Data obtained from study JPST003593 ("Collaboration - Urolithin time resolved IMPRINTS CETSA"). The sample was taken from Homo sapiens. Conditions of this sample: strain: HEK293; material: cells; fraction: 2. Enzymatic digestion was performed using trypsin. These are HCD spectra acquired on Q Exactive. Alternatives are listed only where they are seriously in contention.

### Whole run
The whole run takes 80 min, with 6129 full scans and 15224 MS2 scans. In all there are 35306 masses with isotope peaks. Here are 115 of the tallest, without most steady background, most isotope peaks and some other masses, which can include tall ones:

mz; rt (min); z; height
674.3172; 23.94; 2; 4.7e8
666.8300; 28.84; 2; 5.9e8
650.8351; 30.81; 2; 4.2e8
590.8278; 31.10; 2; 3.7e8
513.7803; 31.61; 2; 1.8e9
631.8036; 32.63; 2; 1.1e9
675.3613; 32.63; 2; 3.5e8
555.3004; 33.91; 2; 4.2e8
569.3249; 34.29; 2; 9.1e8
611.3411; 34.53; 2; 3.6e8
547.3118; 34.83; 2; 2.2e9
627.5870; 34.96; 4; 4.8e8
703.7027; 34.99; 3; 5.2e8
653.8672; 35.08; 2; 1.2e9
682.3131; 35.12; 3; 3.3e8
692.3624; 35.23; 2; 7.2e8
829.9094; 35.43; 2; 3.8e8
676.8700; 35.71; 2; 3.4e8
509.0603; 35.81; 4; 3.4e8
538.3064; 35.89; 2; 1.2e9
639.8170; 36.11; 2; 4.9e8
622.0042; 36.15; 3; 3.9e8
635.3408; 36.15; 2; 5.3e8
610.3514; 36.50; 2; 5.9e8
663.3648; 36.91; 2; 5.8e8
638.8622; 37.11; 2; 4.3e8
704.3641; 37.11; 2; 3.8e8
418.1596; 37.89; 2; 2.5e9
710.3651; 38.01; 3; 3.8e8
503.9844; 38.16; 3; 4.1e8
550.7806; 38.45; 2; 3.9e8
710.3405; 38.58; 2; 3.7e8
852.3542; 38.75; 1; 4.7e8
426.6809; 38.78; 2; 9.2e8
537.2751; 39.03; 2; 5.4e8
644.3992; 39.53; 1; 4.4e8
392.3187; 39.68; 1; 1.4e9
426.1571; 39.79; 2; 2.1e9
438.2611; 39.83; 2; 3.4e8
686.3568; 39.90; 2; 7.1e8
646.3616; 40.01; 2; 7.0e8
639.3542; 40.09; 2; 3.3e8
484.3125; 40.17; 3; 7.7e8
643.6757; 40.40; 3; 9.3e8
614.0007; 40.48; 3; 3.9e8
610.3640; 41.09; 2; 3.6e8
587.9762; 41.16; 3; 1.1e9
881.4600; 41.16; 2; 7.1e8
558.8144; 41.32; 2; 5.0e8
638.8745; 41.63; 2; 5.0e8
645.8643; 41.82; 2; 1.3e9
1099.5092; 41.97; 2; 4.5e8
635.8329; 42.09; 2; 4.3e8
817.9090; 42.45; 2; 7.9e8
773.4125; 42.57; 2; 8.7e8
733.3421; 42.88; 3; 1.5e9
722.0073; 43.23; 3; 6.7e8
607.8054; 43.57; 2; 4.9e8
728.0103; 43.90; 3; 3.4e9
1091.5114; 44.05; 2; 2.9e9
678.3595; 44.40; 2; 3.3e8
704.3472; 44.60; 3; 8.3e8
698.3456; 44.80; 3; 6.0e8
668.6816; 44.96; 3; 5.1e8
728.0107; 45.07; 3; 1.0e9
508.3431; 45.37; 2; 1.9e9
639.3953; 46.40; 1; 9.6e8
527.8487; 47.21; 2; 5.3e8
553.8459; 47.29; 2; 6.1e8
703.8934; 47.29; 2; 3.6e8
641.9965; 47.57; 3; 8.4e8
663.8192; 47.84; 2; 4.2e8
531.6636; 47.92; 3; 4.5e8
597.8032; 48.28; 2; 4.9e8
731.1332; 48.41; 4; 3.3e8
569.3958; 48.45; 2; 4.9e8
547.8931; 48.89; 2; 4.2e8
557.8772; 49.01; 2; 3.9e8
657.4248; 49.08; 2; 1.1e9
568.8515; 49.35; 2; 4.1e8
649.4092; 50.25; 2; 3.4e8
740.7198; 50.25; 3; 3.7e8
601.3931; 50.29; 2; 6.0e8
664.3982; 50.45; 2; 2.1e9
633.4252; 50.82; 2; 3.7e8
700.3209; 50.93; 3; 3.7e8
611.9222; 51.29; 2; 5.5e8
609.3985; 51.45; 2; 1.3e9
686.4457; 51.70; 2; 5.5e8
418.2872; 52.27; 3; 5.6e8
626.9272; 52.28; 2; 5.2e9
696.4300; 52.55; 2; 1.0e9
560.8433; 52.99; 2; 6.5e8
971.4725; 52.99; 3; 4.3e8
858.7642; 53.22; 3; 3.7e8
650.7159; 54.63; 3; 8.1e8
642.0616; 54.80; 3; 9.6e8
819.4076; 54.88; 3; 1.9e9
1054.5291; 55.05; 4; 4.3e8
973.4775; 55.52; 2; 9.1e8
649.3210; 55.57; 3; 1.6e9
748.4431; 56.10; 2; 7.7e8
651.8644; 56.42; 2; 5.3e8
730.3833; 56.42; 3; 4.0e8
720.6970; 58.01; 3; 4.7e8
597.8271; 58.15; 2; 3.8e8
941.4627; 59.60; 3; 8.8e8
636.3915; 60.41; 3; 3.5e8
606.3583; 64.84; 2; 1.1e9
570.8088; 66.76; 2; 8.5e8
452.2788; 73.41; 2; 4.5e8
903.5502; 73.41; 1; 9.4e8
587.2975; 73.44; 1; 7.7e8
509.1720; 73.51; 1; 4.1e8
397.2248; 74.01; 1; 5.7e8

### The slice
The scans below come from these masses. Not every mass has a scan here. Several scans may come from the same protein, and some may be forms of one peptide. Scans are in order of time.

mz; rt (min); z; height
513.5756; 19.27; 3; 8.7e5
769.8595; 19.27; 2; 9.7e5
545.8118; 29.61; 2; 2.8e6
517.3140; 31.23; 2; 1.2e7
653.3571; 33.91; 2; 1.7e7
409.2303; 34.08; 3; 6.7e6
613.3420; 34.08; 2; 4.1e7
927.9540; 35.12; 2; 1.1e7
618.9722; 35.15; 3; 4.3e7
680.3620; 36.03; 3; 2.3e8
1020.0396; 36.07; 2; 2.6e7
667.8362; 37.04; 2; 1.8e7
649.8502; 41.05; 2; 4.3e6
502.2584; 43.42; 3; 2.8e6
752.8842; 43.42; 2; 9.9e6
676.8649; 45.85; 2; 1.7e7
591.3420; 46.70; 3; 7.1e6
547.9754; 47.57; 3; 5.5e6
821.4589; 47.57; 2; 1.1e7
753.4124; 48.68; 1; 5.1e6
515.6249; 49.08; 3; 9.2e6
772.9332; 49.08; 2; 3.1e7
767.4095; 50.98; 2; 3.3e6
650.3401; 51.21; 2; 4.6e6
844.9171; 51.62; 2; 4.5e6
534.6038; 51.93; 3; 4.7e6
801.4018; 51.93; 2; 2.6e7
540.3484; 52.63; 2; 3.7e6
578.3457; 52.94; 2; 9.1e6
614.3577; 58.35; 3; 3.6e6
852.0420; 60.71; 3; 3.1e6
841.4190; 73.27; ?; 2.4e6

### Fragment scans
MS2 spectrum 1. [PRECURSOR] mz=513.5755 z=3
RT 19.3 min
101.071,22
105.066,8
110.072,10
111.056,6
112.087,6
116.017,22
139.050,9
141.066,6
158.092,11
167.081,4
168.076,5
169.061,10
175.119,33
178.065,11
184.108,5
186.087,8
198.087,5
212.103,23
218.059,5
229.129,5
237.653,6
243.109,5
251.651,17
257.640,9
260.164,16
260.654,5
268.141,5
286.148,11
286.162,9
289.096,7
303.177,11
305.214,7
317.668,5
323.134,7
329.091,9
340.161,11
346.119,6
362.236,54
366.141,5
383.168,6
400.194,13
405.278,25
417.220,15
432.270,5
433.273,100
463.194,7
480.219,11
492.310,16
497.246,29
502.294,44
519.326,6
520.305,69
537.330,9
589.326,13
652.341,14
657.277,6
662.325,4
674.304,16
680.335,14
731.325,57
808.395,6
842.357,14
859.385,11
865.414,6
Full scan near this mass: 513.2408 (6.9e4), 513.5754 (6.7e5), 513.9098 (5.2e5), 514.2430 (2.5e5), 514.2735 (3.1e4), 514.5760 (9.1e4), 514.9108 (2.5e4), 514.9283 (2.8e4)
Ranked matches:
  (+304.21)-GASC(+57.02)QGC(+57.02)PNQR (confidence 99%)
Annotated peaks:
m/z 175.119: y1+
m/z 303.177: y2+
m/z 417.220: y3+
m/z 257.640: y4++
m/z 674.304: y5+
m/z 731.325: y6+
m/z 859.385: y7+
m/z 362.236: b1+
m/z 433.273: b2+
m/z 520.305: b3+
m/z 680.335: b4+
m/z 808.395: b5+
m/z 865.414: b6+
m/z 158.092: y1-NH3+
m/z 286.148: y2-NH3+
m/z 400.194: y3-NH3+
m/z 497.246: y4-NH3+
m/z 657.277: y5-NH3+
m/z 842.357: y7-NH3+
m/z 502.294: b3-H2O+
m/z 662.325: b4-H2O+
m/z 405.278: a2+
m/z 492.310: a3+
m/z 652.341: a4+
m/z 184.108: int(PN-CO)
m/z 186.087: int(QG)
m/z 212.103: int(PN)
m/z 218.059: int(GC(+57.02))
m/z 243.109: int(NQ)
m/z 289.096: int(C(+57.02)Q)
m/z 340.161: int(PNQ)
m/z 346.119: int(C(+57.02)QG)
m/z 101.071: immonium Q
m/z 112.087: immonium R-NH3
m/z 305.214: intact tag

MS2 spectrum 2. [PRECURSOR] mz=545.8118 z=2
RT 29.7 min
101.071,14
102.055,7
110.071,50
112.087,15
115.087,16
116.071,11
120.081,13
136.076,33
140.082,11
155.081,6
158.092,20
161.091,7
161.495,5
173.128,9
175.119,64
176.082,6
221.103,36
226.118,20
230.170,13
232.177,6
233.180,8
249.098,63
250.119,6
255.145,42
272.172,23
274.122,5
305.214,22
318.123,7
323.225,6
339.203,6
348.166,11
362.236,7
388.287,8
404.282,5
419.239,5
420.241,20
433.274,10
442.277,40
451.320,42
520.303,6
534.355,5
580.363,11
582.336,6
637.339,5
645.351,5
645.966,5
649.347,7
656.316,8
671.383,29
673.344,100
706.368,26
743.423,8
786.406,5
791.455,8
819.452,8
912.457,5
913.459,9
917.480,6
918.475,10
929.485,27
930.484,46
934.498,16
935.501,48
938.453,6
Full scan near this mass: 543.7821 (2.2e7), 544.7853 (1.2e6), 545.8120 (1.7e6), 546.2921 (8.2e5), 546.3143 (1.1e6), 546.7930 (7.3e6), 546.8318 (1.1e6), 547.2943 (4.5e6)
Ranked matches:
  (+304.21)-GASEGLPR (confidence 99%)
Annotated peaks:
m/z 175.119: y1+
m/z 272.172: y2+
m/z 442.277: y4+
m/z 362.236: b1+
m/z 433.274: b2+
m/z 520.303: b3+
m/z 649.347: b4+
m/z 706.368: b5+
m/z 819.452: b6+
m/z 158.092: y1-NH3+
m/z 255.145: y2-NH3+
m/z 791.455: a6+
m/z 102.055: immonium E
m/z 112.087: immonium R-NH3
m/z 305.214: intact tag

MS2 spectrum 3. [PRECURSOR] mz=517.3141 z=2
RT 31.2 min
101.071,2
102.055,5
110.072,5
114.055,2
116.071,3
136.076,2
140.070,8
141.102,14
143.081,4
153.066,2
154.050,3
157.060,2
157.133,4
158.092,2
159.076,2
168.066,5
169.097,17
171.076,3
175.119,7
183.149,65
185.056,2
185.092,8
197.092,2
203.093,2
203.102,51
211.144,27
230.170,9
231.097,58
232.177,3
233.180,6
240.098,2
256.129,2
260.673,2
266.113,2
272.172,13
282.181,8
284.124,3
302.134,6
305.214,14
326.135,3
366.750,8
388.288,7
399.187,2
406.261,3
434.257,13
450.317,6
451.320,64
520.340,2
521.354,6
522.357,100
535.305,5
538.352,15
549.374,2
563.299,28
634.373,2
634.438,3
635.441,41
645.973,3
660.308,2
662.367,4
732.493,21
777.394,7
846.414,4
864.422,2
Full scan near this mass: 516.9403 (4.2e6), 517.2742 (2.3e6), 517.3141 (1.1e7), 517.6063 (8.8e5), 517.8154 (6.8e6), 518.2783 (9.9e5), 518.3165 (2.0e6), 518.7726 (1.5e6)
Ranked matches:
  TEAPLAK(+304.21) (confidence 95%)
Annotated peaks:
m/z 451.320: y1+
m/z 522.357: y2+
m/z 635.441: y3+
m/z 732.493: y4+
m/z 366.750: y4++
m/z 231.097: b2+
m/z 302.134: b3+
m/z 399.187: b4+
m/z 284.124: b3-H2O+
m/z 203.102: a2+
m/z 141.102: int(AP-CO)
m/z 169.097: int(AP)
m/z 183.149: int(PL-CO)
m/z 211.144: int(PL)
m/z 282.181: int(APL)
m/z 102.055: immonium E
m/z 305.214: intact tag

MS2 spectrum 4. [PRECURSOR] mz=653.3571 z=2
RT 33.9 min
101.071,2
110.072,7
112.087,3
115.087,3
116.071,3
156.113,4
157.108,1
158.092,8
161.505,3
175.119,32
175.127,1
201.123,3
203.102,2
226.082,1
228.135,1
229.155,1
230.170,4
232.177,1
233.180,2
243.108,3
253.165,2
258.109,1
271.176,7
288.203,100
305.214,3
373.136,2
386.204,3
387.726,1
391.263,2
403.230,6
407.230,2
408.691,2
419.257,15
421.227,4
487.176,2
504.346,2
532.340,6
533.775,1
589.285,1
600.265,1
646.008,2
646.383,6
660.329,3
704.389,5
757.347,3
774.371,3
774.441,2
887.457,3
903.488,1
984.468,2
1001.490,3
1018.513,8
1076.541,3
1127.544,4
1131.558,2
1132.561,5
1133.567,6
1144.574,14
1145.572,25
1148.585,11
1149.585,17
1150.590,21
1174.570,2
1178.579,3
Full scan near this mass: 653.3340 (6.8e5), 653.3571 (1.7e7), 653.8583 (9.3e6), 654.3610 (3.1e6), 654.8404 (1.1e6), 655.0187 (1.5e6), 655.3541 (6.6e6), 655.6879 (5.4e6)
Ranked matches:
  (+304.21)-NLNQEDLR (confidence 99%)
Annotated peaks:
m/z 175.119: y1+
m/z 288.203: y2+
m/z 403.230: y3+
m/z 660.329: y5+
m/z 774.371: y6+
m/z 887.457: y7+
m/z 419.257: b1+
m/z 532.340: b2+
m/z 646.383: b3+
m/z 774.441: b4+
m/z 903.488: b5+
m/z 1018.513: b6+
m/z 157.108: y1-H2O+
m/z 158.092: y1-NH3+
m/z 271.176: y2-NH3+
m/z 386.204: y3-NH3+
m/z 757.347: y6-NH3+
m/z 1001.490: b6-NH3+
m/z 391.263: a1+
m/z 504.346: a2+
m/z 228.135: int(LN)
m/z 243.108: int(NQ)
m/z 258.109: int(QE)
m/z 373.136: int(QED)
m/z 487.176: int(NQED)
m/z 101.071: immonium Q
m/z 112.087: immonium R-NH3
m/z 305.214: intact tag

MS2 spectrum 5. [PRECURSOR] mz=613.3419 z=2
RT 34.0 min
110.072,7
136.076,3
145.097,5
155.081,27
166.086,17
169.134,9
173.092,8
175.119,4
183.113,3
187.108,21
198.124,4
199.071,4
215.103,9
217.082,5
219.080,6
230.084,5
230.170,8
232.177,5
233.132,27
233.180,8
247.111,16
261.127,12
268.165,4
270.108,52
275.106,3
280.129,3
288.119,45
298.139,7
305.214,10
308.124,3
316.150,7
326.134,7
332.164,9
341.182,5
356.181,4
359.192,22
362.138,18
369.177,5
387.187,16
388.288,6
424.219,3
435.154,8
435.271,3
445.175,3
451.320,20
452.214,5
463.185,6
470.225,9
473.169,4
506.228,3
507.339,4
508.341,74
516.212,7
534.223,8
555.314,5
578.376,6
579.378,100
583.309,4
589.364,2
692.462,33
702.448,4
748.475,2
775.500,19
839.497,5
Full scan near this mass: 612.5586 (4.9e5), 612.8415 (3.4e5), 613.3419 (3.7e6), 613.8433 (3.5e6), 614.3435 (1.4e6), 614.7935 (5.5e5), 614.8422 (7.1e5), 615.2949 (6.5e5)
Ranked matches:
  ATDVM(+15.99)IAGK(+304.21) (confidence 99%)
Annotated peaks:
m/z 451.320: y1+
m/z 508.341: y2+
m/z 579.378: y3+
m/z 692.462: y4+
m/z 839.497: y5+
m/z 173.092: b2+
m/z 288.119: b3+
m/z 387.187: b4+
m/z 534.223: b5+
m/z 775.500: y5-CH4SO+
m/z 155.081: b2-H2O+
m/z 270.108: b3-H2O+
m/z 369.177: b4-H2O+
m/z 470.225: b5-CH4SO+
m/z 516.212: b5-H2O+
m/z 583.309: b6-CH4SO+
m/z 145.097: a2+
m/z 359.192: a4+
m/z 506.228: a5+
m/z 187.108: int(DV-CO)
m/z 199.071: int(TD-H2O)
m/z 215.103: int(DV)
m/z 217.082: int(TD)
m/z 233.132: int(M(+15.99)I-CO)
m/z 247.111: int(VM(+15.99))
m/z 261.127: int(M(+15.99)I)
m/z 298.139: int(TDV-H2O)
m/z 316.150: int(TDV)
m/z 332.164: int(M(+15.99)IA)
m/z 362.138: int(DVM(+15.99))
m/z 463.185: int(TDVM(+15.99))
m/z 305.214: intact tag

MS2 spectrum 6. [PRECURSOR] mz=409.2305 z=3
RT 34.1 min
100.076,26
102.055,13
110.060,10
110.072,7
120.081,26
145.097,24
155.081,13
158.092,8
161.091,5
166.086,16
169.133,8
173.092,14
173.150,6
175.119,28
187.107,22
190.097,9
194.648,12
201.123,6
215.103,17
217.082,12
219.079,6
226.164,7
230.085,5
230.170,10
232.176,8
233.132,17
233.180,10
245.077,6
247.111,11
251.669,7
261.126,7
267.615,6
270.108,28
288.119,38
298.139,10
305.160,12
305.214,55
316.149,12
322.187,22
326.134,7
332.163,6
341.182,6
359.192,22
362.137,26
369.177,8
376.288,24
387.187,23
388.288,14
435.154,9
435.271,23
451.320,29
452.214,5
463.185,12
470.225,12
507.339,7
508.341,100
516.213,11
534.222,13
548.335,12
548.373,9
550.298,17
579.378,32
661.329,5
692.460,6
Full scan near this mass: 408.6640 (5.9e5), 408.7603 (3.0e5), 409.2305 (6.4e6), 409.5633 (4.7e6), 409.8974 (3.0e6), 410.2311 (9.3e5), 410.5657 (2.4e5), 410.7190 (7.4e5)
The same neutral mass as scan 5, at another charge and at about the same time. Recurring here: scan 5's b2+, b3+, b4+, b5+, y1+, y2+, y3+ and y4+.
Ranked matches:
  ATDVM(+15.99)IAGK(+304.21) (confidence 99%)
Annotated peaks:
m/z 451.320: y1+
m/z 226.164: y1++
m/z 508.341: y2+
m/z 579.378: y3+
m/z 692.460: y4+
m/z 173.092: b2+
m/z 288.119: b3+
m/z 387.187: b4+
m/z 534.222: b5+
m/z 155.081: b2-H2O+
m/z 270.108: b3-H2O+
m/z 369.177: b4-H2O+
m/z 470.225: b5-CH4SO+
m/z 516.213: b5-H2O+
m/z 145.097: a2+
m/z 359.192: a4+
m/z 298.139: int(TDV-H2O)
m/z 316.149: int(TDV)
m/z 332.163: int(M(+15.99)IA)
m/z 362.137: int(DVM(+15.99))
m/z 463.185: int(TDVM(+15.99))
m/z 305.214: intact tag

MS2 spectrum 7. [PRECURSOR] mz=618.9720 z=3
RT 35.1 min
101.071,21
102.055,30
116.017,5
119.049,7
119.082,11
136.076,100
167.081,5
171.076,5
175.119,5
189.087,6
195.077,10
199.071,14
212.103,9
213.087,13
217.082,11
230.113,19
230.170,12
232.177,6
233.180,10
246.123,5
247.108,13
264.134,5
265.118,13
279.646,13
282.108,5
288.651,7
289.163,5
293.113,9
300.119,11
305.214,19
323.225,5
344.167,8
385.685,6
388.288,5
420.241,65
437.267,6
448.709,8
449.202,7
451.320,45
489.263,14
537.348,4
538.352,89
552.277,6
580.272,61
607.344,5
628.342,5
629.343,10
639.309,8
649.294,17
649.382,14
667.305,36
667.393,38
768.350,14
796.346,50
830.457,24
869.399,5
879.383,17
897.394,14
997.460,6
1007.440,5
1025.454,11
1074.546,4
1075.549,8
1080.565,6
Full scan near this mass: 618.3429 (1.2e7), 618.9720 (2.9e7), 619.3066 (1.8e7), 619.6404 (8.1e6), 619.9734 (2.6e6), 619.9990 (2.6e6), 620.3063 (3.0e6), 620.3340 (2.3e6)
Ranked matches:
  (+304.21)-N(+0.98)C(+57.02)SETQYESK(+304.21) (confidence 99%)
Annotated peaks:
m/z 451.320: y1+
m/z 538.352: y2+
m/z 667.393: y3+
m/z 830.457: y4+
m/z 420.241: b1+
m/z 580.272: b2+
m/z 667.305: b3+
m/z 796.346: b4+
m/z 897.394: b5+
m/z 1025.454: b6+
m/z 649.382: y3-H2O+
m/z 649.294: b3-H2O+
m/z 879.383: b5-H2O+
m/z 1007.440: b6-H2O+
m/z 552.277: a2+
m/z 639.309: a3+
m/z 768.350: a4+
m/z 869.399: a5+
m/z 997.460: a6+
m/z 189.087: int(SE-CO)
m/z 199.071: int(SE-H2O)
m/z 212.103: int(TQ-H2O)
m/z 217.082: int(SE)
m/z 230.113: int(TQ)
m/z 265.118: int(YE-CO)
m/z 293.113: int(YE)
m/z 101.071: immonium Q
m/z 102.055: immonium E
m/z 136.076: immonium Y
m/z 305.214: intact tag

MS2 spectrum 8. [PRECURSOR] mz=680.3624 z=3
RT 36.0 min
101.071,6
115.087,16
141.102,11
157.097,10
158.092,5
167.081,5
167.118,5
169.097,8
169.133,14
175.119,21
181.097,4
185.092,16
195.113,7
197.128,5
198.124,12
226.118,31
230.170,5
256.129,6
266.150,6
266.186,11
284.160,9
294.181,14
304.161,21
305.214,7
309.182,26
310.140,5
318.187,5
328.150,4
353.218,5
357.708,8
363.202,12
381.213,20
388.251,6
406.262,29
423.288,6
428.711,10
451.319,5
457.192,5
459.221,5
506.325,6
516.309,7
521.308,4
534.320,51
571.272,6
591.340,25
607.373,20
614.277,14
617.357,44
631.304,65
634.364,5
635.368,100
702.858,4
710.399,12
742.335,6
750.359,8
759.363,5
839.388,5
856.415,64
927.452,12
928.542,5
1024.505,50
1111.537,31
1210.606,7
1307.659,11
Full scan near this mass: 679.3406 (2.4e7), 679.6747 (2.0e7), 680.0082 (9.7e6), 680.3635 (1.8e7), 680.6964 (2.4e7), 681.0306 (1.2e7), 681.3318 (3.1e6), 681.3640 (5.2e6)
Ranked matches:
  (+304.21)-TQTPPVSPAPQPTEER (confidence 99%)
Annotated peaks:
m/z 175.119: y1+
m/z 304.161: y2+
m/z 631.304: y5+
m/z 759.363: y6+
m/z 856.415: y7+
m/z 428.711: y7++
m/z 927.452: y8+
m/z 1024.505: y9+
m/z 1111.537: y10+
m/z 1210.606: y11+
m/z 1307.659: y12+
m/z 702.858: y13++
m/z 406.262: b1+
m/z 534.320: b2+
m/z 635.368: b3+
m/z 928.542: b6+
m/z 158.092: y1-NH3+
m/z 614.277: y5-NH3+
m/z 742.335: y6-NH3+
m/z 839.388: y7-NH3+
m/z 516.309: b2-H2O+
m/z 617.357: b3-H2O+
m/z 506.325: a2+
m/z 607.373: a3+
m/z 141.102: int(PA-CO)
m/z 157.097: int(SP-CO)
m/z 167.081: int(SP-H2O)
m/z 167.118: int(PP-CO)
m/z 169.097: int(PA)
m/z 169.133: int(PV-CO)
m/z 185.092: int(SP)
m/z 195.113: int(PP)
m/z 197.128: int(PV)
m/z 198.124: int(PQ-CO)
m/z 226.118: int(PQ)
m/z 256.129: int(SPA)
m/z 266.150: int(PAP)
m/z 284.160: int(PVS)
m/z 294.181: int(PPV)
m/z 310.140: int(PTE-H2O)
m/z 328.150: int(PTE)
m/z 381.213: int(PPVS)
m/z 457.192: int(PTEE)
m/z 101.071: immonium Q
m/z 305.214: intact tag

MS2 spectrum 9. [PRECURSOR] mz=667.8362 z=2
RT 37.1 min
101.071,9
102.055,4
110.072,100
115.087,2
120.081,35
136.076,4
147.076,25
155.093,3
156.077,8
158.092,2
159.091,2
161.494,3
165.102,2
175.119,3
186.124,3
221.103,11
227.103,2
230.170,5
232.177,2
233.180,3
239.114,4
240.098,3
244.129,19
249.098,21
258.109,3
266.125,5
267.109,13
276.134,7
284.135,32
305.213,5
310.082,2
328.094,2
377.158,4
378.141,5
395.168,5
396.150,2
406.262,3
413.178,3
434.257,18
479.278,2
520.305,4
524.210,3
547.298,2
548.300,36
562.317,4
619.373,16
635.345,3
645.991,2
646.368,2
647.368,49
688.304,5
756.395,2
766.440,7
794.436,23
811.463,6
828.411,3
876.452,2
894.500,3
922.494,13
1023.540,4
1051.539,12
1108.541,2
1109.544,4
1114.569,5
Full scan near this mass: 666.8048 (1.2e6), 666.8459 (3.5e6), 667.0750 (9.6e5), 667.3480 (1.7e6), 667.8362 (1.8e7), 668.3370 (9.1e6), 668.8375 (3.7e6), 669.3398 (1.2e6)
Ranked matches:
  (+304.21)-ENVFQEHQ (confidence 99%)
Annotated peaks:
m/z 147.076: y1+
m/z 284.135: y2+
m/z 413.178: y3+
m/z 688.304: y5+
m/z 434.257: b1+
m/z 548.300: b2+
m/z 647.368: b3+
m/z 794.436: b4+
m/z 922.494: b5+
m/z 1051.539: b6+
m/z 266.125: y2-H2O+
m/z 267.109: y2-NH3+
m/z 395.168: y3-H2O+
m/z 396.150: y3-NH3+
m/z 524.210: y4-NH3+
m/z 406.262: a1+
m/z 520.305: a2+
m/z 619.373: a3+
m/z 766.440: a4+
m/z 894.500: a5+
m/z 1023.540: a6+
m/z 240.098: int(QE-H2O)
m/z 258.109: int(QE)
m/z 276.134: int(FQ)
m/z 101.071: immonium Q
m/z 102.055: immonium E
m/z 110.072: immonium H
m/z 120.081: immonium F
m/z 305.213: intact tag

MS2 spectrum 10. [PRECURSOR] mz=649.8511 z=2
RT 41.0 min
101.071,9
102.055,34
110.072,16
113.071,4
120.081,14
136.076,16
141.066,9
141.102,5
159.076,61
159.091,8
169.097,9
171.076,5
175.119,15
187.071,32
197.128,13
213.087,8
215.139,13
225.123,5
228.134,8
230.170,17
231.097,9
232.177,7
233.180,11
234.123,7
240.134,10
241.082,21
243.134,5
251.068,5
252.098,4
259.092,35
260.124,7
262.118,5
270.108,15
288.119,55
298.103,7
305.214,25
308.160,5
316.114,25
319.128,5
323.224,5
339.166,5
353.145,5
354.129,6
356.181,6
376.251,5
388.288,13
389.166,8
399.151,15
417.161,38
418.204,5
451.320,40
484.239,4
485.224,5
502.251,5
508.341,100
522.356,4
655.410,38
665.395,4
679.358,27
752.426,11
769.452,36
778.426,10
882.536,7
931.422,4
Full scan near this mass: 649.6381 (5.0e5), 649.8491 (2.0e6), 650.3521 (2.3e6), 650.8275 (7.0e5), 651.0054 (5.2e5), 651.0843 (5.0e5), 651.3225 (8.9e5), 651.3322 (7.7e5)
Ranked matches:
  TGEEINFGK(+304.21) (confidence 99%)
Annotated peaks:
m/z 451.320: y1+
m/z 508.341: y2+
m/z 655.410: y3+
m/z 769.452: y4+
m/z 882.536: y5+
m/z 159.076: b2+
m/z 288.119: b3+
m/z 417.161: b4+
m/z 752.426: y4-NH3+
m/z 141.066: b2-H2O+
m/z 270.108: b3-H2O+
m/z 399.151: b4-H2O+
m/z 260.124: a3+
m/z 389.166: a4+
m/z 187.071: int(GE)
m/z 215.139: int(EI-CO)
m/z 225.123: int(EI-H2O)
m/z 228.134: int(IN)
m/z 231.097: int(EE-CO)
m/z 234.123: int(NF-CO)
m/z 241.082: int(EE-H2O)
m/z 243.134: int(EI)
m/z 259.092: int(EE)
m/z 262.118: int(NF)
m/z 298.103: int(GEE-H2O)
m/z 316.114: int(GEE)
m/z 102.055: immonium E
m/z 120.081: immonium F
m/z 305.214: intact tag

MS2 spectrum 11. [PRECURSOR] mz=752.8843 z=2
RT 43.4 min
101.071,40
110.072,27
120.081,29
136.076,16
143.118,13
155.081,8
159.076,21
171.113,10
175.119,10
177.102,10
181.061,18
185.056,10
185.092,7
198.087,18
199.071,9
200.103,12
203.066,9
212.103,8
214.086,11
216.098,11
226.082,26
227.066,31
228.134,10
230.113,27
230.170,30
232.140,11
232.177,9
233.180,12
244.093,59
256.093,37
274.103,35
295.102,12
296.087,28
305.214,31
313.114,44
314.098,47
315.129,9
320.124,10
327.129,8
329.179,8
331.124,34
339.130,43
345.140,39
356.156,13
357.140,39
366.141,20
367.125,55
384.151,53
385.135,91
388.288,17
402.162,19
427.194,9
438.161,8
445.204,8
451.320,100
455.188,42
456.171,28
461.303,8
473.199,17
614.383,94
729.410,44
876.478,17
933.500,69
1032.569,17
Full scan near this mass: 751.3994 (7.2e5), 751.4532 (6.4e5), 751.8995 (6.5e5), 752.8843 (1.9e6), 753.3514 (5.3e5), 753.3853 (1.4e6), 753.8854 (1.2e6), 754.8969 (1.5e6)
Ranked matches:
  QDSAAVGFDYK(+304.21) (confidence 99%)
Annotated peaks:
m/z 451.320: y1+
m/z 614.383: y2+
m/z 729.410: y3+
m/z 876.478: y4+
m/z 933.500: y5+
m/z 1032.569: y6+
m/z 244.093: b2+
m/z 331.124: b3+
m/z 402.162: b4+
m/z 473.199: b5+
m/z 226.082: b2-H2O+
m/z 227.066: b2-NH3+
m/z 313.114: b3-H2O+
m/z 314.098: b3-NH3+
m/z 384.151: b4-H2O+
m/z 385.135: b4-NH3+
m/z 455.188: b5-H2O+
m/z 456.171: b5-NH3+
m/z 101.071: a1+
m/z 216.098: a2+
m/z 445.204: a5+
m/z 143.118: int(AV-CO)
m/z 159.076: int(SA)
m/z 171.113: int(AV)
m/z 185.056: int(DS-H2O)
m/z 203.066: int(DS)
m/z 212.103: int(SAA-H2O)
m/z 228.134: int(AVG)
m/z 230.113: int(SAA)
m/z 256.093: int(DSA-H2O)
m/z 274.103: int(DSA)
m/z 320.124: int(GFD)
m/z 345.140: int(DSAA)
m/z 120.081: immonium F
m/z 136.076: immonium Y
m/z 305.214: intact tag

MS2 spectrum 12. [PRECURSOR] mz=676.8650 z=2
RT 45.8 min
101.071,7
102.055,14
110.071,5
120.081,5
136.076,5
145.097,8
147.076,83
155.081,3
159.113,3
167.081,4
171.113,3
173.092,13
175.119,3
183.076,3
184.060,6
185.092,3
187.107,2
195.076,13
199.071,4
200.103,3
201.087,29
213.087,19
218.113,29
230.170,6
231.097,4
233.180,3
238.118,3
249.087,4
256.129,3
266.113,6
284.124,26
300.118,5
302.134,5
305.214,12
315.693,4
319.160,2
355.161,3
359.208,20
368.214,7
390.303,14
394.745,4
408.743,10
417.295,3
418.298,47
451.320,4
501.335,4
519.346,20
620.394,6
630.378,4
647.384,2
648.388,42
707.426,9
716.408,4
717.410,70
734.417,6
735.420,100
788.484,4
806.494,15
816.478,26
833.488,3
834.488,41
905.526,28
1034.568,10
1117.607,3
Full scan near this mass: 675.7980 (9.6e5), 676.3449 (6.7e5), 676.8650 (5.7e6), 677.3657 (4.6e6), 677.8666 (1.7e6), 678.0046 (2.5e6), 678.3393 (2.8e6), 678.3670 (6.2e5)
Ranked matches:
  (+304.21)-ITESVAETAQ (confidence 99%)
Annotated peaks:
m/z 147.076: y1+
m/z 218.113: y2+
m/z 319.160: y3+
m/z 418.298: b1+
m/z 519.346: b2+
m/z 648.388: b3+
m/z 735.420: b4+
m/z 834.488: b5+
m/z 905.526: b6+
m/z 1034.568: b7+
m/z 200.103: y2-H2O+
m/z 201.087: y2-NH3+
m/z 302.134: y3-NH3+
m/z 501.335: b2-H2O+
m/z 630.378: b3-H2O+
m/z 717.410: b4-H2O+
m/z 816.478: b5-H2O+
m/z 1117.607: b8-H2O+
m/z 390.303: a1+
m/z 620.394: a3+
m/z 707.426: a4+
m/z 806.494: a5+
m/z 145.097: int(TA-CO)
m/z 155.081: int(TA-H2O)
m/z 159.113: int(SV-CO)
m/z 171.113: int(VA)
m/z 173.092: int(TA)
m/z 187.107: int(SV)
m/z 213.087: int(TE-H2O)
m/z 231.097: int(TE)
m/z 101.071: immonium Q
m/z 102.055: immonium E
m/z 305.214: intact tag

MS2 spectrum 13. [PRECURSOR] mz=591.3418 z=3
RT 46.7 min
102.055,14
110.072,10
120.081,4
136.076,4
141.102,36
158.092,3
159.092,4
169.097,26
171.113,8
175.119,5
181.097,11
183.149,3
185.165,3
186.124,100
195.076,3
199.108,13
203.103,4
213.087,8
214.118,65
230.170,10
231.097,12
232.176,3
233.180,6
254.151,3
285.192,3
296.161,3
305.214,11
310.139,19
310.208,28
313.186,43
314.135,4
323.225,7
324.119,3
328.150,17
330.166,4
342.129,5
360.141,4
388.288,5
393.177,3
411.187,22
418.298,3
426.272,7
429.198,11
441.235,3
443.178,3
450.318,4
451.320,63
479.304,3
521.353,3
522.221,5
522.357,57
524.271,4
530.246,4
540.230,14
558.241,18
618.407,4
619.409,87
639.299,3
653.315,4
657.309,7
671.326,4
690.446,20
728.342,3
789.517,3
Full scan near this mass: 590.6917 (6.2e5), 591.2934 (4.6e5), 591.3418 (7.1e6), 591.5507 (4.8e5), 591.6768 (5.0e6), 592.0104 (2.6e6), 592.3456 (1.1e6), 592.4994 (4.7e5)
Ranked matches:
  NVVLPTETEVAPAK(+304.21) (confidence 99%)
Annotated peaks:
m/z 451.320: y1+
m/z 522.357: y2+
m/z 619.409: y3+
m/z 310.208: y3++
m/z 690.446: y4+
m/z 789.517: y5+
m/z 214.118: b2+
m/z 313.186: b3+
m/z 426.272: b4+
m/z 296.161: b3-NH3+
m/z 186.124: a2+
m/z 285.192: a3+
m/z 141.102: int(AP-CO)
m/z 169.097: int(AP)
m/z 171.113: int(VA)
m/z 181.097: int(PT-H2O)
m/z 199.108: int(PT)
m/z 203.103: int(TE-CO)
m/z 213.087: int(TE-H2O)
m/z 231.097: int(TE)
m/z 310.139: int(PTE-H2O)
m/z 328.150: int(PTE)
m/z 330.166: int(TEV)
m/z 342.129: int(ETE-H2O)
m/z 360.141: int(ETE)
m/z 429.198: int(PTET)
m/z 441.235: int(LPTE)
m/z 558.241: int(PTETE)
m/z 657.309: int(PTETEV)
m/z 102.055: immonium E
m/z 305.214: intact tag

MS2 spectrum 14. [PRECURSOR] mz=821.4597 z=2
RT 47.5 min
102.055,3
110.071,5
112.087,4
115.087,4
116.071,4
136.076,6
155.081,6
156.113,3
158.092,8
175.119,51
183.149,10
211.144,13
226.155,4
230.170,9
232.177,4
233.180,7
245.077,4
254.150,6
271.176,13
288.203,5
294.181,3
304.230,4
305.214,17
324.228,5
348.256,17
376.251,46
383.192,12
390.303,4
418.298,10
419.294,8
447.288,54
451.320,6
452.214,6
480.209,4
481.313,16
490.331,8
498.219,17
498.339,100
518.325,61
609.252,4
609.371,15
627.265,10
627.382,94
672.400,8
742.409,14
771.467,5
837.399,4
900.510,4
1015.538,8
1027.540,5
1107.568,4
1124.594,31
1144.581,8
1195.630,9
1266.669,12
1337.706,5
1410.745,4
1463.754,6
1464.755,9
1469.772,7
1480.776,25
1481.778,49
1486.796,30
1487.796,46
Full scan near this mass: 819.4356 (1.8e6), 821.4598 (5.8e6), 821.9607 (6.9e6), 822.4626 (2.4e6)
Ranked matches:
  (+304.21)-AAAPGVEDEPLLR (confidence 99%)
Annotated peaks:
m/z 175.119: y1+
m/z 288.203: y2+
m/z 498.339: y4+
m/z 627.382: y5+
m/z 742.409: y6+
m/z 1027.540: y9+
m/z 1124.594: y10+
m/z 1195.630: y11+
m/z 1266.669: y12+
m/z 376.251: b1+
m/z 447.288: b2+
m/z 518.325: b3+
m/z 672.400: b5+
m/z 771.467: b6+
m/z 900.510: b7+
m/z 1015.538: b8+
m/z 1144.581: b9+
m/z 158.092: y1-NH3+
m/z 271.176: y2-NH3+
m/z 481.313: y4-NH3+
m/z 609.371: y5-H2O+
m/z 1107.568: y10-NH3+
m/z 348.256: a1+
m/z 419.294: a2+
m/z 490.331: a3+
m/z 155.081: int(PG)
m/z 183.149: int(PL-CO)
m/z 211.144: int(PL)
m/z 245.077: int(ED)
m/z 254.150: int(PGV)
m/z 324.228: int(PLL)
m/z 383.192: int(PGVE)
m/z 498.219: int(PGVED)
m/z 627.265: int(PGVEDE)
m/z 102.055: immonium E
m/z 112.087: immonium R-NH3
m/z 305.214: intact tag

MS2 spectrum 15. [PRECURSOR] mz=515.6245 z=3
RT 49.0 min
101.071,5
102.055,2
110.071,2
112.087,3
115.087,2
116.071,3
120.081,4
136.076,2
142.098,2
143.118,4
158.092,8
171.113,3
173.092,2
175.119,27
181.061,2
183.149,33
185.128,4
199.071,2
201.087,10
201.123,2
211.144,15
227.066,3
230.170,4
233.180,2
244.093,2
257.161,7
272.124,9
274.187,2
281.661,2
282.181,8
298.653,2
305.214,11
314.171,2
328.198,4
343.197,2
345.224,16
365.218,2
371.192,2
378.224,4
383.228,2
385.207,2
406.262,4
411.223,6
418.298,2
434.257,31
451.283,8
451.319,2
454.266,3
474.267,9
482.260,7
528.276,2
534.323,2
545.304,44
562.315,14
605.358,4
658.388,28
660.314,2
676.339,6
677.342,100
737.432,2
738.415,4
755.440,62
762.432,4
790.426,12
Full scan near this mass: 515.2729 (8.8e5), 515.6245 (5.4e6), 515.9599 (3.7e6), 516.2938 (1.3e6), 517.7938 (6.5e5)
Ranked matches:
  (+304.21)-EQDLPLAEAVR (confidence 99%)
Annotated peaks:
m/z 175.119: y1+
m/z 274.187: y2+
m/z 345.224: y3+
m/z 474.267: y4+
m/z 545.304: y5+
m/z 658.388: y6+
m/z 755.440: y7+
m/z 378.224: y7++
m/z 434.257: b1+
m/z 562.315: b2+
m/z 677.342: b3+
m/z 790.426: b4+
m/z 158.092: y1-NH3+
m/z 257.161: y2-NH3+
m/z 328.198: y3-NH3+
m/z 528.276: y5-NH3+
m/z 737.432: y7-H2O+
m/z 738.415: y7-NH3+
m/z 660.314: b3-NH3+
m/z 406.262: a1+
m/z 534.323: a2+
m/z 762.432: a4+
m/z 143.118: int(AV-CO)
m/z 171.113: int(AV)
m/z 173.092: int(AE-CO)
m/z 183.149: int(LP-CO)
m/z 185.128: int(LA)
m/z 201.087: int(AE)
m/z 211.144: int(LP)
m/z 244.093: int(QD)
m/z 272.124: int(AEA)
m/z 282.181: int(PLA)
m/z 314.171: int(LAE)
m/z 371.192: int(AEAV)
m/z 385.207: int(LAEA)
m/z 411.223: int(PLAE)
m/z 482.260: int(PLAEA)
m/z 101.071: immonium Q
m/z 102.055: immonium E
m/z 112.087: immonium R-NH3
m/z 305.214: intact tag

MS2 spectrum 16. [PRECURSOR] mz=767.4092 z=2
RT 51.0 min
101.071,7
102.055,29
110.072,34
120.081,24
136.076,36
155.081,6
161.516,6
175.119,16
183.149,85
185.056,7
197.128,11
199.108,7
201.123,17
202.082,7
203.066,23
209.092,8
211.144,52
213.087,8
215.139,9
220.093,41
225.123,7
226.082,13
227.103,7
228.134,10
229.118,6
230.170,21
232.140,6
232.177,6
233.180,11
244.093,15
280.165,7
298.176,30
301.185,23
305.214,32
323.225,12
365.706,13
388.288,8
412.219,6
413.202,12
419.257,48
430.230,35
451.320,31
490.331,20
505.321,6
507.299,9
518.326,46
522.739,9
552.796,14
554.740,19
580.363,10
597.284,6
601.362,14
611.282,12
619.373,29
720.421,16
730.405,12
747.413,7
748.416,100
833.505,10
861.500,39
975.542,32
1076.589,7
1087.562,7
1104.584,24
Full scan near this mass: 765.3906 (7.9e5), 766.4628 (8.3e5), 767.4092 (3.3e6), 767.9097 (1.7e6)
Ranked matches:
  (+304.21)-NVTELNEPLSN (confidence 99%)
Annotated peaks:
m/z 220.093: y2+
m/z 430.230: y4+
m/z 419.257: b1+
m/z 518.326: b2+
m/z 619.373: b3+
m/z 748.416: b4+
m/z 861.500: b5+
m/z 975.542: b6+
m/z 1104.584: b7+
m/z 202.082: y2-H2O+
m/z 203.066: y2-NH3+
m/z 412.219: y4-H2O+
m/z 413.202: y4-NH3+
m/z 601.362: b3-H2O+
m/z 730.405: b4-H2O+
m/z 1087.562: b7-NH3+
m/z 490.331: a2+
m/z 720.421: a4+
m/z 833.505: a5+
m/z 1076.589: a7+
m/z 280.165: int(PLS-H2O)
m/z 298.176: int(PLS)
m/z 102.055: immonium E
m/z 305.214: intact tag

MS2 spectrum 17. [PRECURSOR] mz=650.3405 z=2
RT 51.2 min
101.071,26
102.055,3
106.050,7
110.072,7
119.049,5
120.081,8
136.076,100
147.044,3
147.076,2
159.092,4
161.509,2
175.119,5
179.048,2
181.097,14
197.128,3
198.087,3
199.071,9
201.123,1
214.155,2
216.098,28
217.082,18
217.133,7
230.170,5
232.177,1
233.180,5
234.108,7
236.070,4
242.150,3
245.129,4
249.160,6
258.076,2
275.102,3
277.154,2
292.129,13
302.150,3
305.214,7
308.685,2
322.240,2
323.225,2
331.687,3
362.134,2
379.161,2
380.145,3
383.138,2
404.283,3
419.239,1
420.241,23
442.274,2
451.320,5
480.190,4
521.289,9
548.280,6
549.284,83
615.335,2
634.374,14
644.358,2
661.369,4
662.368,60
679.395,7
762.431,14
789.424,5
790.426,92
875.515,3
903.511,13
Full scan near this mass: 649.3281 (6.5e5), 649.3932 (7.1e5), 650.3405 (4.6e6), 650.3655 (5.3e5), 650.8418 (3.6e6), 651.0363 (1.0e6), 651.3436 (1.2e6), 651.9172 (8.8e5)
Ranked matches:
  (+304.21)-DEIQIYQS (confidence 99%)
Annotated peaks:
m/z 106.050: y1+
m/z 234.108: y2+
m/z 420.241: b1+
m/z 549.284: b2+
m/z 662.368: b3+
m/z 790.426: b4+
m/z 903.511: b5+
m/z 216.098: y2-H2O+
m/z 217.082: y2-NH3+
m/z 379.161: y3-H2O+
m/z 380.145: y3-NH3+
m/z 644.358: b3-H2O+
m/z 521.289: a2+
m/z 634.374: a3+
m/z 762.431: a4+
m/z 875.515: a5+
m/z 214.155: int(IQ-CO)
m/z 242.150: int(IQ)
m/z 249.160: int(IY-CO)
m/z 277.154: int(IY)
m/z 292.129: int(YQ)
m/z 101.071: immonium Q
m/z 102.055: immonium E
m/z 136.076: immonium Y
m/z 305.214: intact tag

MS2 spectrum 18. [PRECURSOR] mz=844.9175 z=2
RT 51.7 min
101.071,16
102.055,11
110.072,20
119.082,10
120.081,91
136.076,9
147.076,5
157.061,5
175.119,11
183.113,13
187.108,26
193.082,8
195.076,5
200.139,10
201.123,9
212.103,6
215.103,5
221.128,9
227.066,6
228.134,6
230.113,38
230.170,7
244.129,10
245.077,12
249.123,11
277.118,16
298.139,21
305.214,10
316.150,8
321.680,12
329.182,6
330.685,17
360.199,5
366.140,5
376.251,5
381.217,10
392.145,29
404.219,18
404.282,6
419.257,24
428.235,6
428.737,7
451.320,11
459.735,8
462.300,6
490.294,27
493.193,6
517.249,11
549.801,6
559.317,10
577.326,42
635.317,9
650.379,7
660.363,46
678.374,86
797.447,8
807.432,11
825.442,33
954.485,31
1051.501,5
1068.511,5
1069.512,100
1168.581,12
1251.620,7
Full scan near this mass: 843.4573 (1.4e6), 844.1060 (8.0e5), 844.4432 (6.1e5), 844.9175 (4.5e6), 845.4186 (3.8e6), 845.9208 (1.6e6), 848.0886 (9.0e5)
Ranked matches:
  (+304.21)-NASTFEDVTQVSS (confidence 99%)
Annotated peaks:
m/z 193.082: y2+
m/z 419.257: b1+
m/z 490.294: b2+
m/z 577.326: b3+
m/z 678.374: b4+
m/z 825.442: b5+
m/z 954.485: b6+
m/z 1069.512: b7+
m/z 1168.581: b8+
m/z 559.317: b3-H2O+
m/z 660.363: b4-H2O+
m/z 807.432: b5-H2O+
m/z 1051.501: b7-H2O+
m/z 1251.620: b9-H2O+
m/z 462.300: a2+
m/z 650.379: a4+
m/z 797.447: a5+
m/z 183.113: int(VT-H2O)
m/z 187.108: int(VS)
m/z 200.139: int(QV-CO)
m/z 201.123: int(VT)
m/z 212.103: int(TQ-H2O)
m/z 215.103: int(DV)
m/z 221.128: int(TF-CO)
m/z 227.066: int(ED-H2O)
m/z 228.134: int(QV)
m/z 230.113: int(TQ)
m/z 245.077: int(ED)
m/z 249.123: int(TF)
m/z 277.118: int(FE)
m/z 298.139: int(DVT-H2O)
m/z 316.150: int(DVT)
m/z 329.182: int(VTQ)
m/z 392.145: int(FED)
m/z 493.193: int(TFED)
m/z 101.071: immonium Q
m/z 102.055: immonium E
m/z 120.081: immonium F
m/z 305.214: intact tag

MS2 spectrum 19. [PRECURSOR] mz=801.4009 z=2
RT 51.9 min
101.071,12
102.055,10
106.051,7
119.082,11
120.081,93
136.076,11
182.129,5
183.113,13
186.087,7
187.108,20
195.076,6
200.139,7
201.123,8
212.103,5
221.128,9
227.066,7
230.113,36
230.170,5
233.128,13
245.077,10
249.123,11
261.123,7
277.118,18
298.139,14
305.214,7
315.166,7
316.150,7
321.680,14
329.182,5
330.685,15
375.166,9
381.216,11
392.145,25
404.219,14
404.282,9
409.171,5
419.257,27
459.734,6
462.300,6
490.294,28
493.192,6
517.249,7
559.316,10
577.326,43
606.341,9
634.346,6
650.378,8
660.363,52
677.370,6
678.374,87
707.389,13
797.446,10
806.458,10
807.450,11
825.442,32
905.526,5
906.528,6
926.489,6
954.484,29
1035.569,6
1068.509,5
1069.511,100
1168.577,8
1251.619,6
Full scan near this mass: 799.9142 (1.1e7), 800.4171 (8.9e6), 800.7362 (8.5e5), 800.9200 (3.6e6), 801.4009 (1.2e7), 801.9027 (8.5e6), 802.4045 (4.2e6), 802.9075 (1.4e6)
Compared with scan 18, this peptide measures about 87.03 Da lighter. Shared peaks include that scan's b1+, b2+, b3+, b4+, b5+, b6+, b7+ and b8+. Shifted by that mass: scan 18's y2+ to 106.051 (y1+ here).
Ranked matches:
  (+304.21)-NASTFEDVTQVS (confidence 99%)
Annotated peaks:
m/z 106.051: y1+
m/z 419.257: b1+
m/z 490.294: b2+
m/z 577.326: b3+
m/z 678.374: b4+
m/z 825.442: b5+
m/z 954.484: b6+
m/z 1069.511: b7+
m/z 1168.577: b8+
m/z 187.108: y2-H2O+
m/z 315.166: y3-H2O+
m/z 316.150: y3-NH3+
m/z 559.316: b3-H2O+
m/z 660.363: b4-H2O+
m/z 1251.619: b9-H2O+
m/z 462.300: a2+
m/z 650.378: a4+
m/z 797.446: a5+
m/z 926.489: a6+
m/z 183.113: int(VT-H2O)
m/z 201.123: int(VT)
m/z 212.103: int(TQ-H2O)
m/z 221.128: int(TF-CO)
m/z 227.066: int(ED-H2O)
m/z 230.113: int(TQ)
m/z 245.077: int(ED)
m/z 249.123: int(TF)
m/z 277.118: int(FE)
m/z 329.182: int(VTQ)
m/z 392.145: int(FED)
m/z 493.192: int(TFED)
m/z 101.071: immonium Q
m/z 102.055: immonium E
m/z 120.081: immonium F
m/z 305.214: intact tag

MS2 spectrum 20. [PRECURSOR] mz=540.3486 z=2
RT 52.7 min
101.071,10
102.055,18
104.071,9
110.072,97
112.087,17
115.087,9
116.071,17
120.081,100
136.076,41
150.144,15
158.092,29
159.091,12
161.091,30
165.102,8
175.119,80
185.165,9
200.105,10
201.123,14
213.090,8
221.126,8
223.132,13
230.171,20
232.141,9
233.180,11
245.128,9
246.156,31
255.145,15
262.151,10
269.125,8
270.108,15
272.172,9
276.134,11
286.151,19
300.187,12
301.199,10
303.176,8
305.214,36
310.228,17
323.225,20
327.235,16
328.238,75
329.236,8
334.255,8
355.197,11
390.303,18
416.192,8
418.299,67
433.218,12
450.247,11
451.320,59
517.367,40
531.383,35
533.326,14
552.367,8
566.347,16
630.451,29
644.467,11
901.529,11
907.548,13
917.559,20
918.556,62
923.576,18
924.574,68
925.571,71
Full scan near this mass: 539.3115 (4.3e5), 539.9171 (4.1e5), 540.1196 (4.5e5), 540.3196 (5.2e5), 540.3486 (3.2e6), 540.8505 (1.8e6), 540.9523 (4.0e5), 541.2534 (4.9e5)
Ranked matches:
  (+304.21)-LLVFGAR (confidence 98%)
Annotated peaks:
m/z 175.119: y1+
m/z 246.156: y2+
m/z 303.176: y3+
m/z 450.247: y4+
m/z 418.299: b1+
m/z 531.383: b2+
m/z 630.451: b3+
m/z 158.092: y1-NH3+
m/z 286.151: y3-NH3+
m/z 433.218: y4-NH3+
m/z 390.303: a1+
m/z 276.134: int(FGA)
m/z 112.087: immonium R-NH3
m/z 120.081: immonium F
m/z 305.214: intact tag

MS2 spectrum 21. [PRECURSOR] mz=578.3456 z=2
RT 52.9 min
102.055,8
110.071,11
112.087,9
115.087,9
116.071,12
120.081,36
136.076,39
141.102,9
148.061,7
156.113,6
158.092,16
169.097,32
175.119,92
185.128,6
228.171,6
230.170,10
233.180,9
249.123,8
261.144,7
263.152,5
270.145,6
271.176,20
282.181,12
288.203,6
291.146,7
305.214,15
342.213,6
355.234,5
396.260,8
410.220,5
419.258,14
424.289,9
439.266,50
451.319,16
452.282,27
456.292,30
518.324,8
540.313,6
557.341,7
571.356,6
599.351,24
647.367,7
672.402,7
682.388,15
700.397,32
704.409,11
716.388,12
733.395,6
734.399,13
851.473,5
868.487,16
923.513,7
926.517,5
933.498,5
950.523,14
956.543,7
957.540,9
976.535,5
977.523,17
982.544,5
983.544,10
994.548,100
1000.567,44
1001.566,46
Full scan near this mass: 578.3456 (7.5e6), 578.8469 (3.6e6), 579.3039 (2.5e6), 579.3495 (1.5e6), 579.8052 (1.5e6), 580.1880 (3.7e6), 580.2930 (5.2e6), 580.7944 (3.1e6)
Ranked matches:
  (+304.21)-FFTPAIR (confidence 95%)
Annotated peaks:
m/z 175.119: y1+
m/z 288.203: y2+
m/z 456.292: y4+
m/z 557.341: y5+
m/z 704.409: y6+
m/z 452.282: b1+
m/z 599.351: b2+
m/z 700.397: b3+
m/z 868.487: b5+
m/z 158.092: y1-NH3+
m/z 271.176: y2-NH3+
m/z 342.213: y3-NH3+
m/z 439.266: y4-NH3+
m/z 540.313: y5-NH3+
m/z 682.388: b3-H2O+
m/z 424.289: a1+
m/z 571.356: a2+
m/z 672.402: a3+
m/z 141.102: int(PA-CO)
m/z 169.097: int(PA)
m/z 185.128: int(AI)
m/z 249.123: int(FT)
m/z 270.145: int(TPA)
m/z 282.181: int(PAI)
m/z 112.087: immonium R-NH3
m/z 120.081: immonium F
m/z 305.214: intact tag

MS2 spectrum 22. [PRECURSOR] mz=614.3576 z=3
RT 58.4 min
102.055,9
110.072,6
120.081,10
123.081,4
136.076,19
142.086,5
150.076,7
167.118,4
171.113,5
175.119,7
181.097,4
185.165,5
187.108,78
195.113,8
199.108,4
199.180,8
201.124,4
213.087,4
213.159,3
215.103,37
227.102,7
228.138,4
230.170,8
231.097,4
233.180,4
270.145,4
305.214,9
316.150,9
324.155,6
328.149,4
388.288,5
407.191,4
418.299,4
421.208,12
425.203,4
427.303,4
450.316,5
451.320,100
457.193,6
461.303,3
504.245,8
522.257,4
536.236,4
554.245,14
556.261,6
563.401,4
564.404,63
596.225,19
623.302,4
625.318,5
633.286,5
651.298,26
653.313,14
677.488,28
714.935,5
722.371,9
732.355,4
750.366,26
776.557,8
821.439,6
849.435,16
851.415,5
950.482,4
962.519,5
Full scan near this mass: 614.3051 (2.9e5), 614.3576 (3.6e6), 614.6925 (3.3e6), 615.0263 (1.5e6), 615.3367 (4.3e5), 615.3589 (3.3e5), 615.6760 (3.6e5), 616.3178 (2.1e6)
Ranked matches:
  DVTPPPETEVVLIK(+304.21) (confidence 99%)
Annotated peaks:
m/z 451.320: y1+
m/z 564.404: y2+
m/z 677.488: y3+
m/z 776.557: y4+
m/z 714.935: y10++
m/z 215.103: b2+
m/z 316.150: b3+
m/z 187.108: a2+
m/z 167.118: int(PP-CO)
m/z 171.113: int(TP-CO)
m/z 181.097: int(TP-H2O)
m/z 185.165: int(VL-CO)
m/z 195.113: int(PP)
m/z 199.108: int(TP)
m/z 201.124: int(VT)
m/z 213.087: int(ET-H2O)
m/z 213.159: int(VL)
m/z 227.102: int(PE)
m/z 231.097: int(ET)
m/z 324.155: int(PPE)
m/z 328.149: int(PET)
m/z 421.208: int(PPPE)
m/z 425.203: int(PPET)
m/z 457.193: int(PETE)
m/z 522.257: int(PPPET)
m/z 554.245: int(PPETE)
m/z 556.261: int(PETEV)
m/z 651.298: int(PPPETE)
m/z 653.313: int(PPETEV)
m/z 102.055: immonium E
m/z 305.214: intact tag

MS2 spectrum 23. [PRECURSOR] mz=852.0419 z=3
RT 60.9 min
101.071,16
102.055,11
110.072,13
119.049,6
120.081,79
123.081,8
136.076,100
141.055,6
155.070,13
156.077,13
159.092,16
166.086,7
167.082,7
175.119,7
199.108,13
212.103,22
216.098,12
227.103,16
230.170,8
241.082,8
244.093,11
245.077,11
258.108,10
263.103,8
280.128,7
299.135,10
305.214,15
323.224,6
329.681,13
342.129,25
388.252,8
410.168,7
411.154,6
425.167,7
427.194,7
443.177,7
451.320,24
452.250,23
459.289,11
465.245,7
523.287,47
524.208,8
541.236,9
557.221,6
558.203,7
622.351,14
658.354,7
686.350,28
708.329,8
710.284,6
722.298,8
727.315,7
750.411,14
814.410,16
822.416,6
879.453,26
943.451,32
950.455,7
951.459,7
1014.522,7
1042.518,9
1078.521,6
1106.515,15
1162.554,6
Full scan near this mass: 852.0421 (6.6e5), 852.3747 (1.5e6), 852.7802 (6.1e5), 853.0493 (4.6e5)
Ranked matches:
  (+304.21)-M(+15.99)AYQEYPNSQNWPEDTNF (confidence 99%)
Annotated peaks:
m/z 166.086: y1+
m/z 280.128: y2+
m/z 722.298: y6+
m/z 452.250: b1+
m/z 523.287: b2+
m/z 686.350: b3+
m/z 814.410: b4+
m/z 943.451: b5+
m/z 1106.515: b6+
m/z 263.103: y2-NH3+
m/z 459.289: b2-CH4SO+
m/z 622.351: b3-CH4SO+
m/z 750.411: b4-CH4SO+
m/z 879.453: b5-CH4SO+
m/z 1042.518: b6-CH4SO+
m/z 658.354: a3+
m/z 1078.521: a6+
m/z 199.108: int(PE-CO)
m/z 212.103: int(PN)
m/z 216.098: int(SQ)
m/z 227.103: int(PE)
m/z 245.077: int(ED)
m/z 258.108: int(QE)
m/z 299.135: int(PNS)
m/z 342.129: int(PED)
m/z 427.194: int(PNSQ)
m/z 443.177: int(PEDT)
m/z 541.236: int(PNSQN)
m/z 557.221: int(PEDTN)
m/z 727.315: int(PNSQNW)
m/z 101.071: immonium Q
m/z 102.055: immonium E
m/z 120.081: immonium F
m/z 136.076: immonium Y
m/z 159.092: immonium W
m/z 305.214: intact tag

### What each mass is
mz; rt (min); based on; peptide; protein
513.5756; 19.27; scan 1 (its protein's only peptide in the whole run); (+304.21)-GASC(+57.02)QGC(+57.02)PNQR; NUBP1 (rests on one peptide)
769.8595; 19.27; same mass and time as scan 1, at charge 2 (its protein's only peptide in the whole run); (+304.21)-GASC(+57.02)QGC(+57.02)PNQR; NUBP1 (rests on one peptide)
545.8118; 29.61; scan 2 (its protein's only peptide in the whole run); (+304.21)-GASEGLPR; RAI1 (rests on one peptide)
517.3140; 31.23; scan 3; TEAPLAK(+304.21); MAP4
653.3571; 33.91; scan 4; (+304.21)-NLNQEDLR; SYAP1
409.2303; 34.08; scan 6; ATDVM(+15.99)IAGK(+304.21); AHCY
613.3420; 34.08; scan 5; ATDVM(+15.99)IAGK(+304.21); AHCY
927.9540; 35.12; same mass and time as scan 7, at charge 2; (+304.21)-N(+0.98)C(+57.02)SETQYESK(+304.21); YWHAG
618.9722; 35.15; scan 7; (+304.21)-N(+0.98)C(+57.02)SETQYESK(+304.21); YWHAG
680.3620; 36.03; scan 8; (+304.21)-TQTPPVSPAPQPTEER; CTTN
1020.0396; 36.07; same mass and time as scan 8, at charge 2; (+304.21)-TQTPPVSPAPQPTEER; CTTN
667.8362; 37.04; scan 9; (+304.21)-ENVFQEHQ; CTTN
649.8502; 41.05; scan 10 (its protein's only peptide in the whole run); TGEEINFGK(+304.21); MRE11 (rests on one peptide)
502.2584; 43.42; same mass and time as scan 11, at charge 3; QDSAAVGFDYK(+304.21); CTTN
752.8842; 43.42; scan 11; QDSAAVGFDYK(+304.21); CTTN
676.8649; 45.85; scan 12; (+304.21)-ITESVAETAQ; SYAP1
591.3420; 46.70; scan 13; NVVLPTETEVAPAK(+304.21); MAP4
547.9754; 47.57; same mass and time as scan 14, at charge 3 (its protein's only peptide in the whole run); (+304.21)-AAAPGVEDEPLLR; RRM2 (rests on one peptide)
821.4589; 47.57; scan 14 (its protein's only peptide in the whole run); (+304.21)-AAAPGVEDEPLLR; RRM2 (rests on one peptide)
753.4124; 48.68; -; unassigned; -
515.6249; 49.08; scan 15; (+304.21)-EQDLPLAEAVR; SYAP1
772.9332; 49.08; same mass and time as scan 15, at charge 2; (+304.21)-EQDLPLAEAVR; SYAP1
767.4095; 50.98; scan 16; (+304.21)-NVTELNEPLSN; YWHAG
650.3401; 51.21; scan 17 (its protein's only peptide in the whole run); (+304.21)-DEIQIYQS; SCRN3 (rests on one peptide)
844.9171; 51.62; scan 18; (+304.21)-NASTFEDVTQVSS; CTTN
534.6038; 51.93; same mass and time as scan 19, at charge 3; (+304.21)-NASTFEDVTQVS; CTTN
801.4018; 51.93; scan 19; (+304.21)-NASTFEDVTQVS; CTTN
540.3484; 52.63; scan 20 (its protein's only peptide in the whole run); (+304.21)-LLVFGAR; PAQR4 (rests on one peptide)
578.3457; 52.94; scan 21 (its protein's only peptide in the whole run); (+304.21)-FFTPAIR; RNASEH2C (rests on one peptide)
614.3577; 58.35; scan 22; DVTPPPETEVVLIK(+304.21); MAP4
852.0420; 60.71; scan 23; (+304.21)-M(+15.99)AYQEYPNSQNWPEDTNF; MAP4
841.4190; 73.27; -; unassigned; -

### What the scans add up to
- Scans 3, 13, 22 and 23: 4 peptides of Microtubule-associated protein 4 (MAP4, P27816). These scans cover residues 108-125, 333-346, 519-532 and 554-560 of its 1152 residues.
- Scans 4, 12 and 15: 3 peptides of Synapse-associated protein 1 (SYAP1, Q96A49). These scans cover residues 72-81, 235-245 and 284-291 of its 352 residues.
- Scans 7 and 16: 2 peptides of 14-3-3 protein gamma (YWHAG, P61981). These scans cover residues 29-39 and 111-120 of its 247 residues.
- Scans 8, 9, 11, 18 and 19: 5 peptides of Src substrate cortactin (CTTN, Q14247). These scans cover residues 60-67, 280-290, 320-332 and 399-414 of its 550 residues.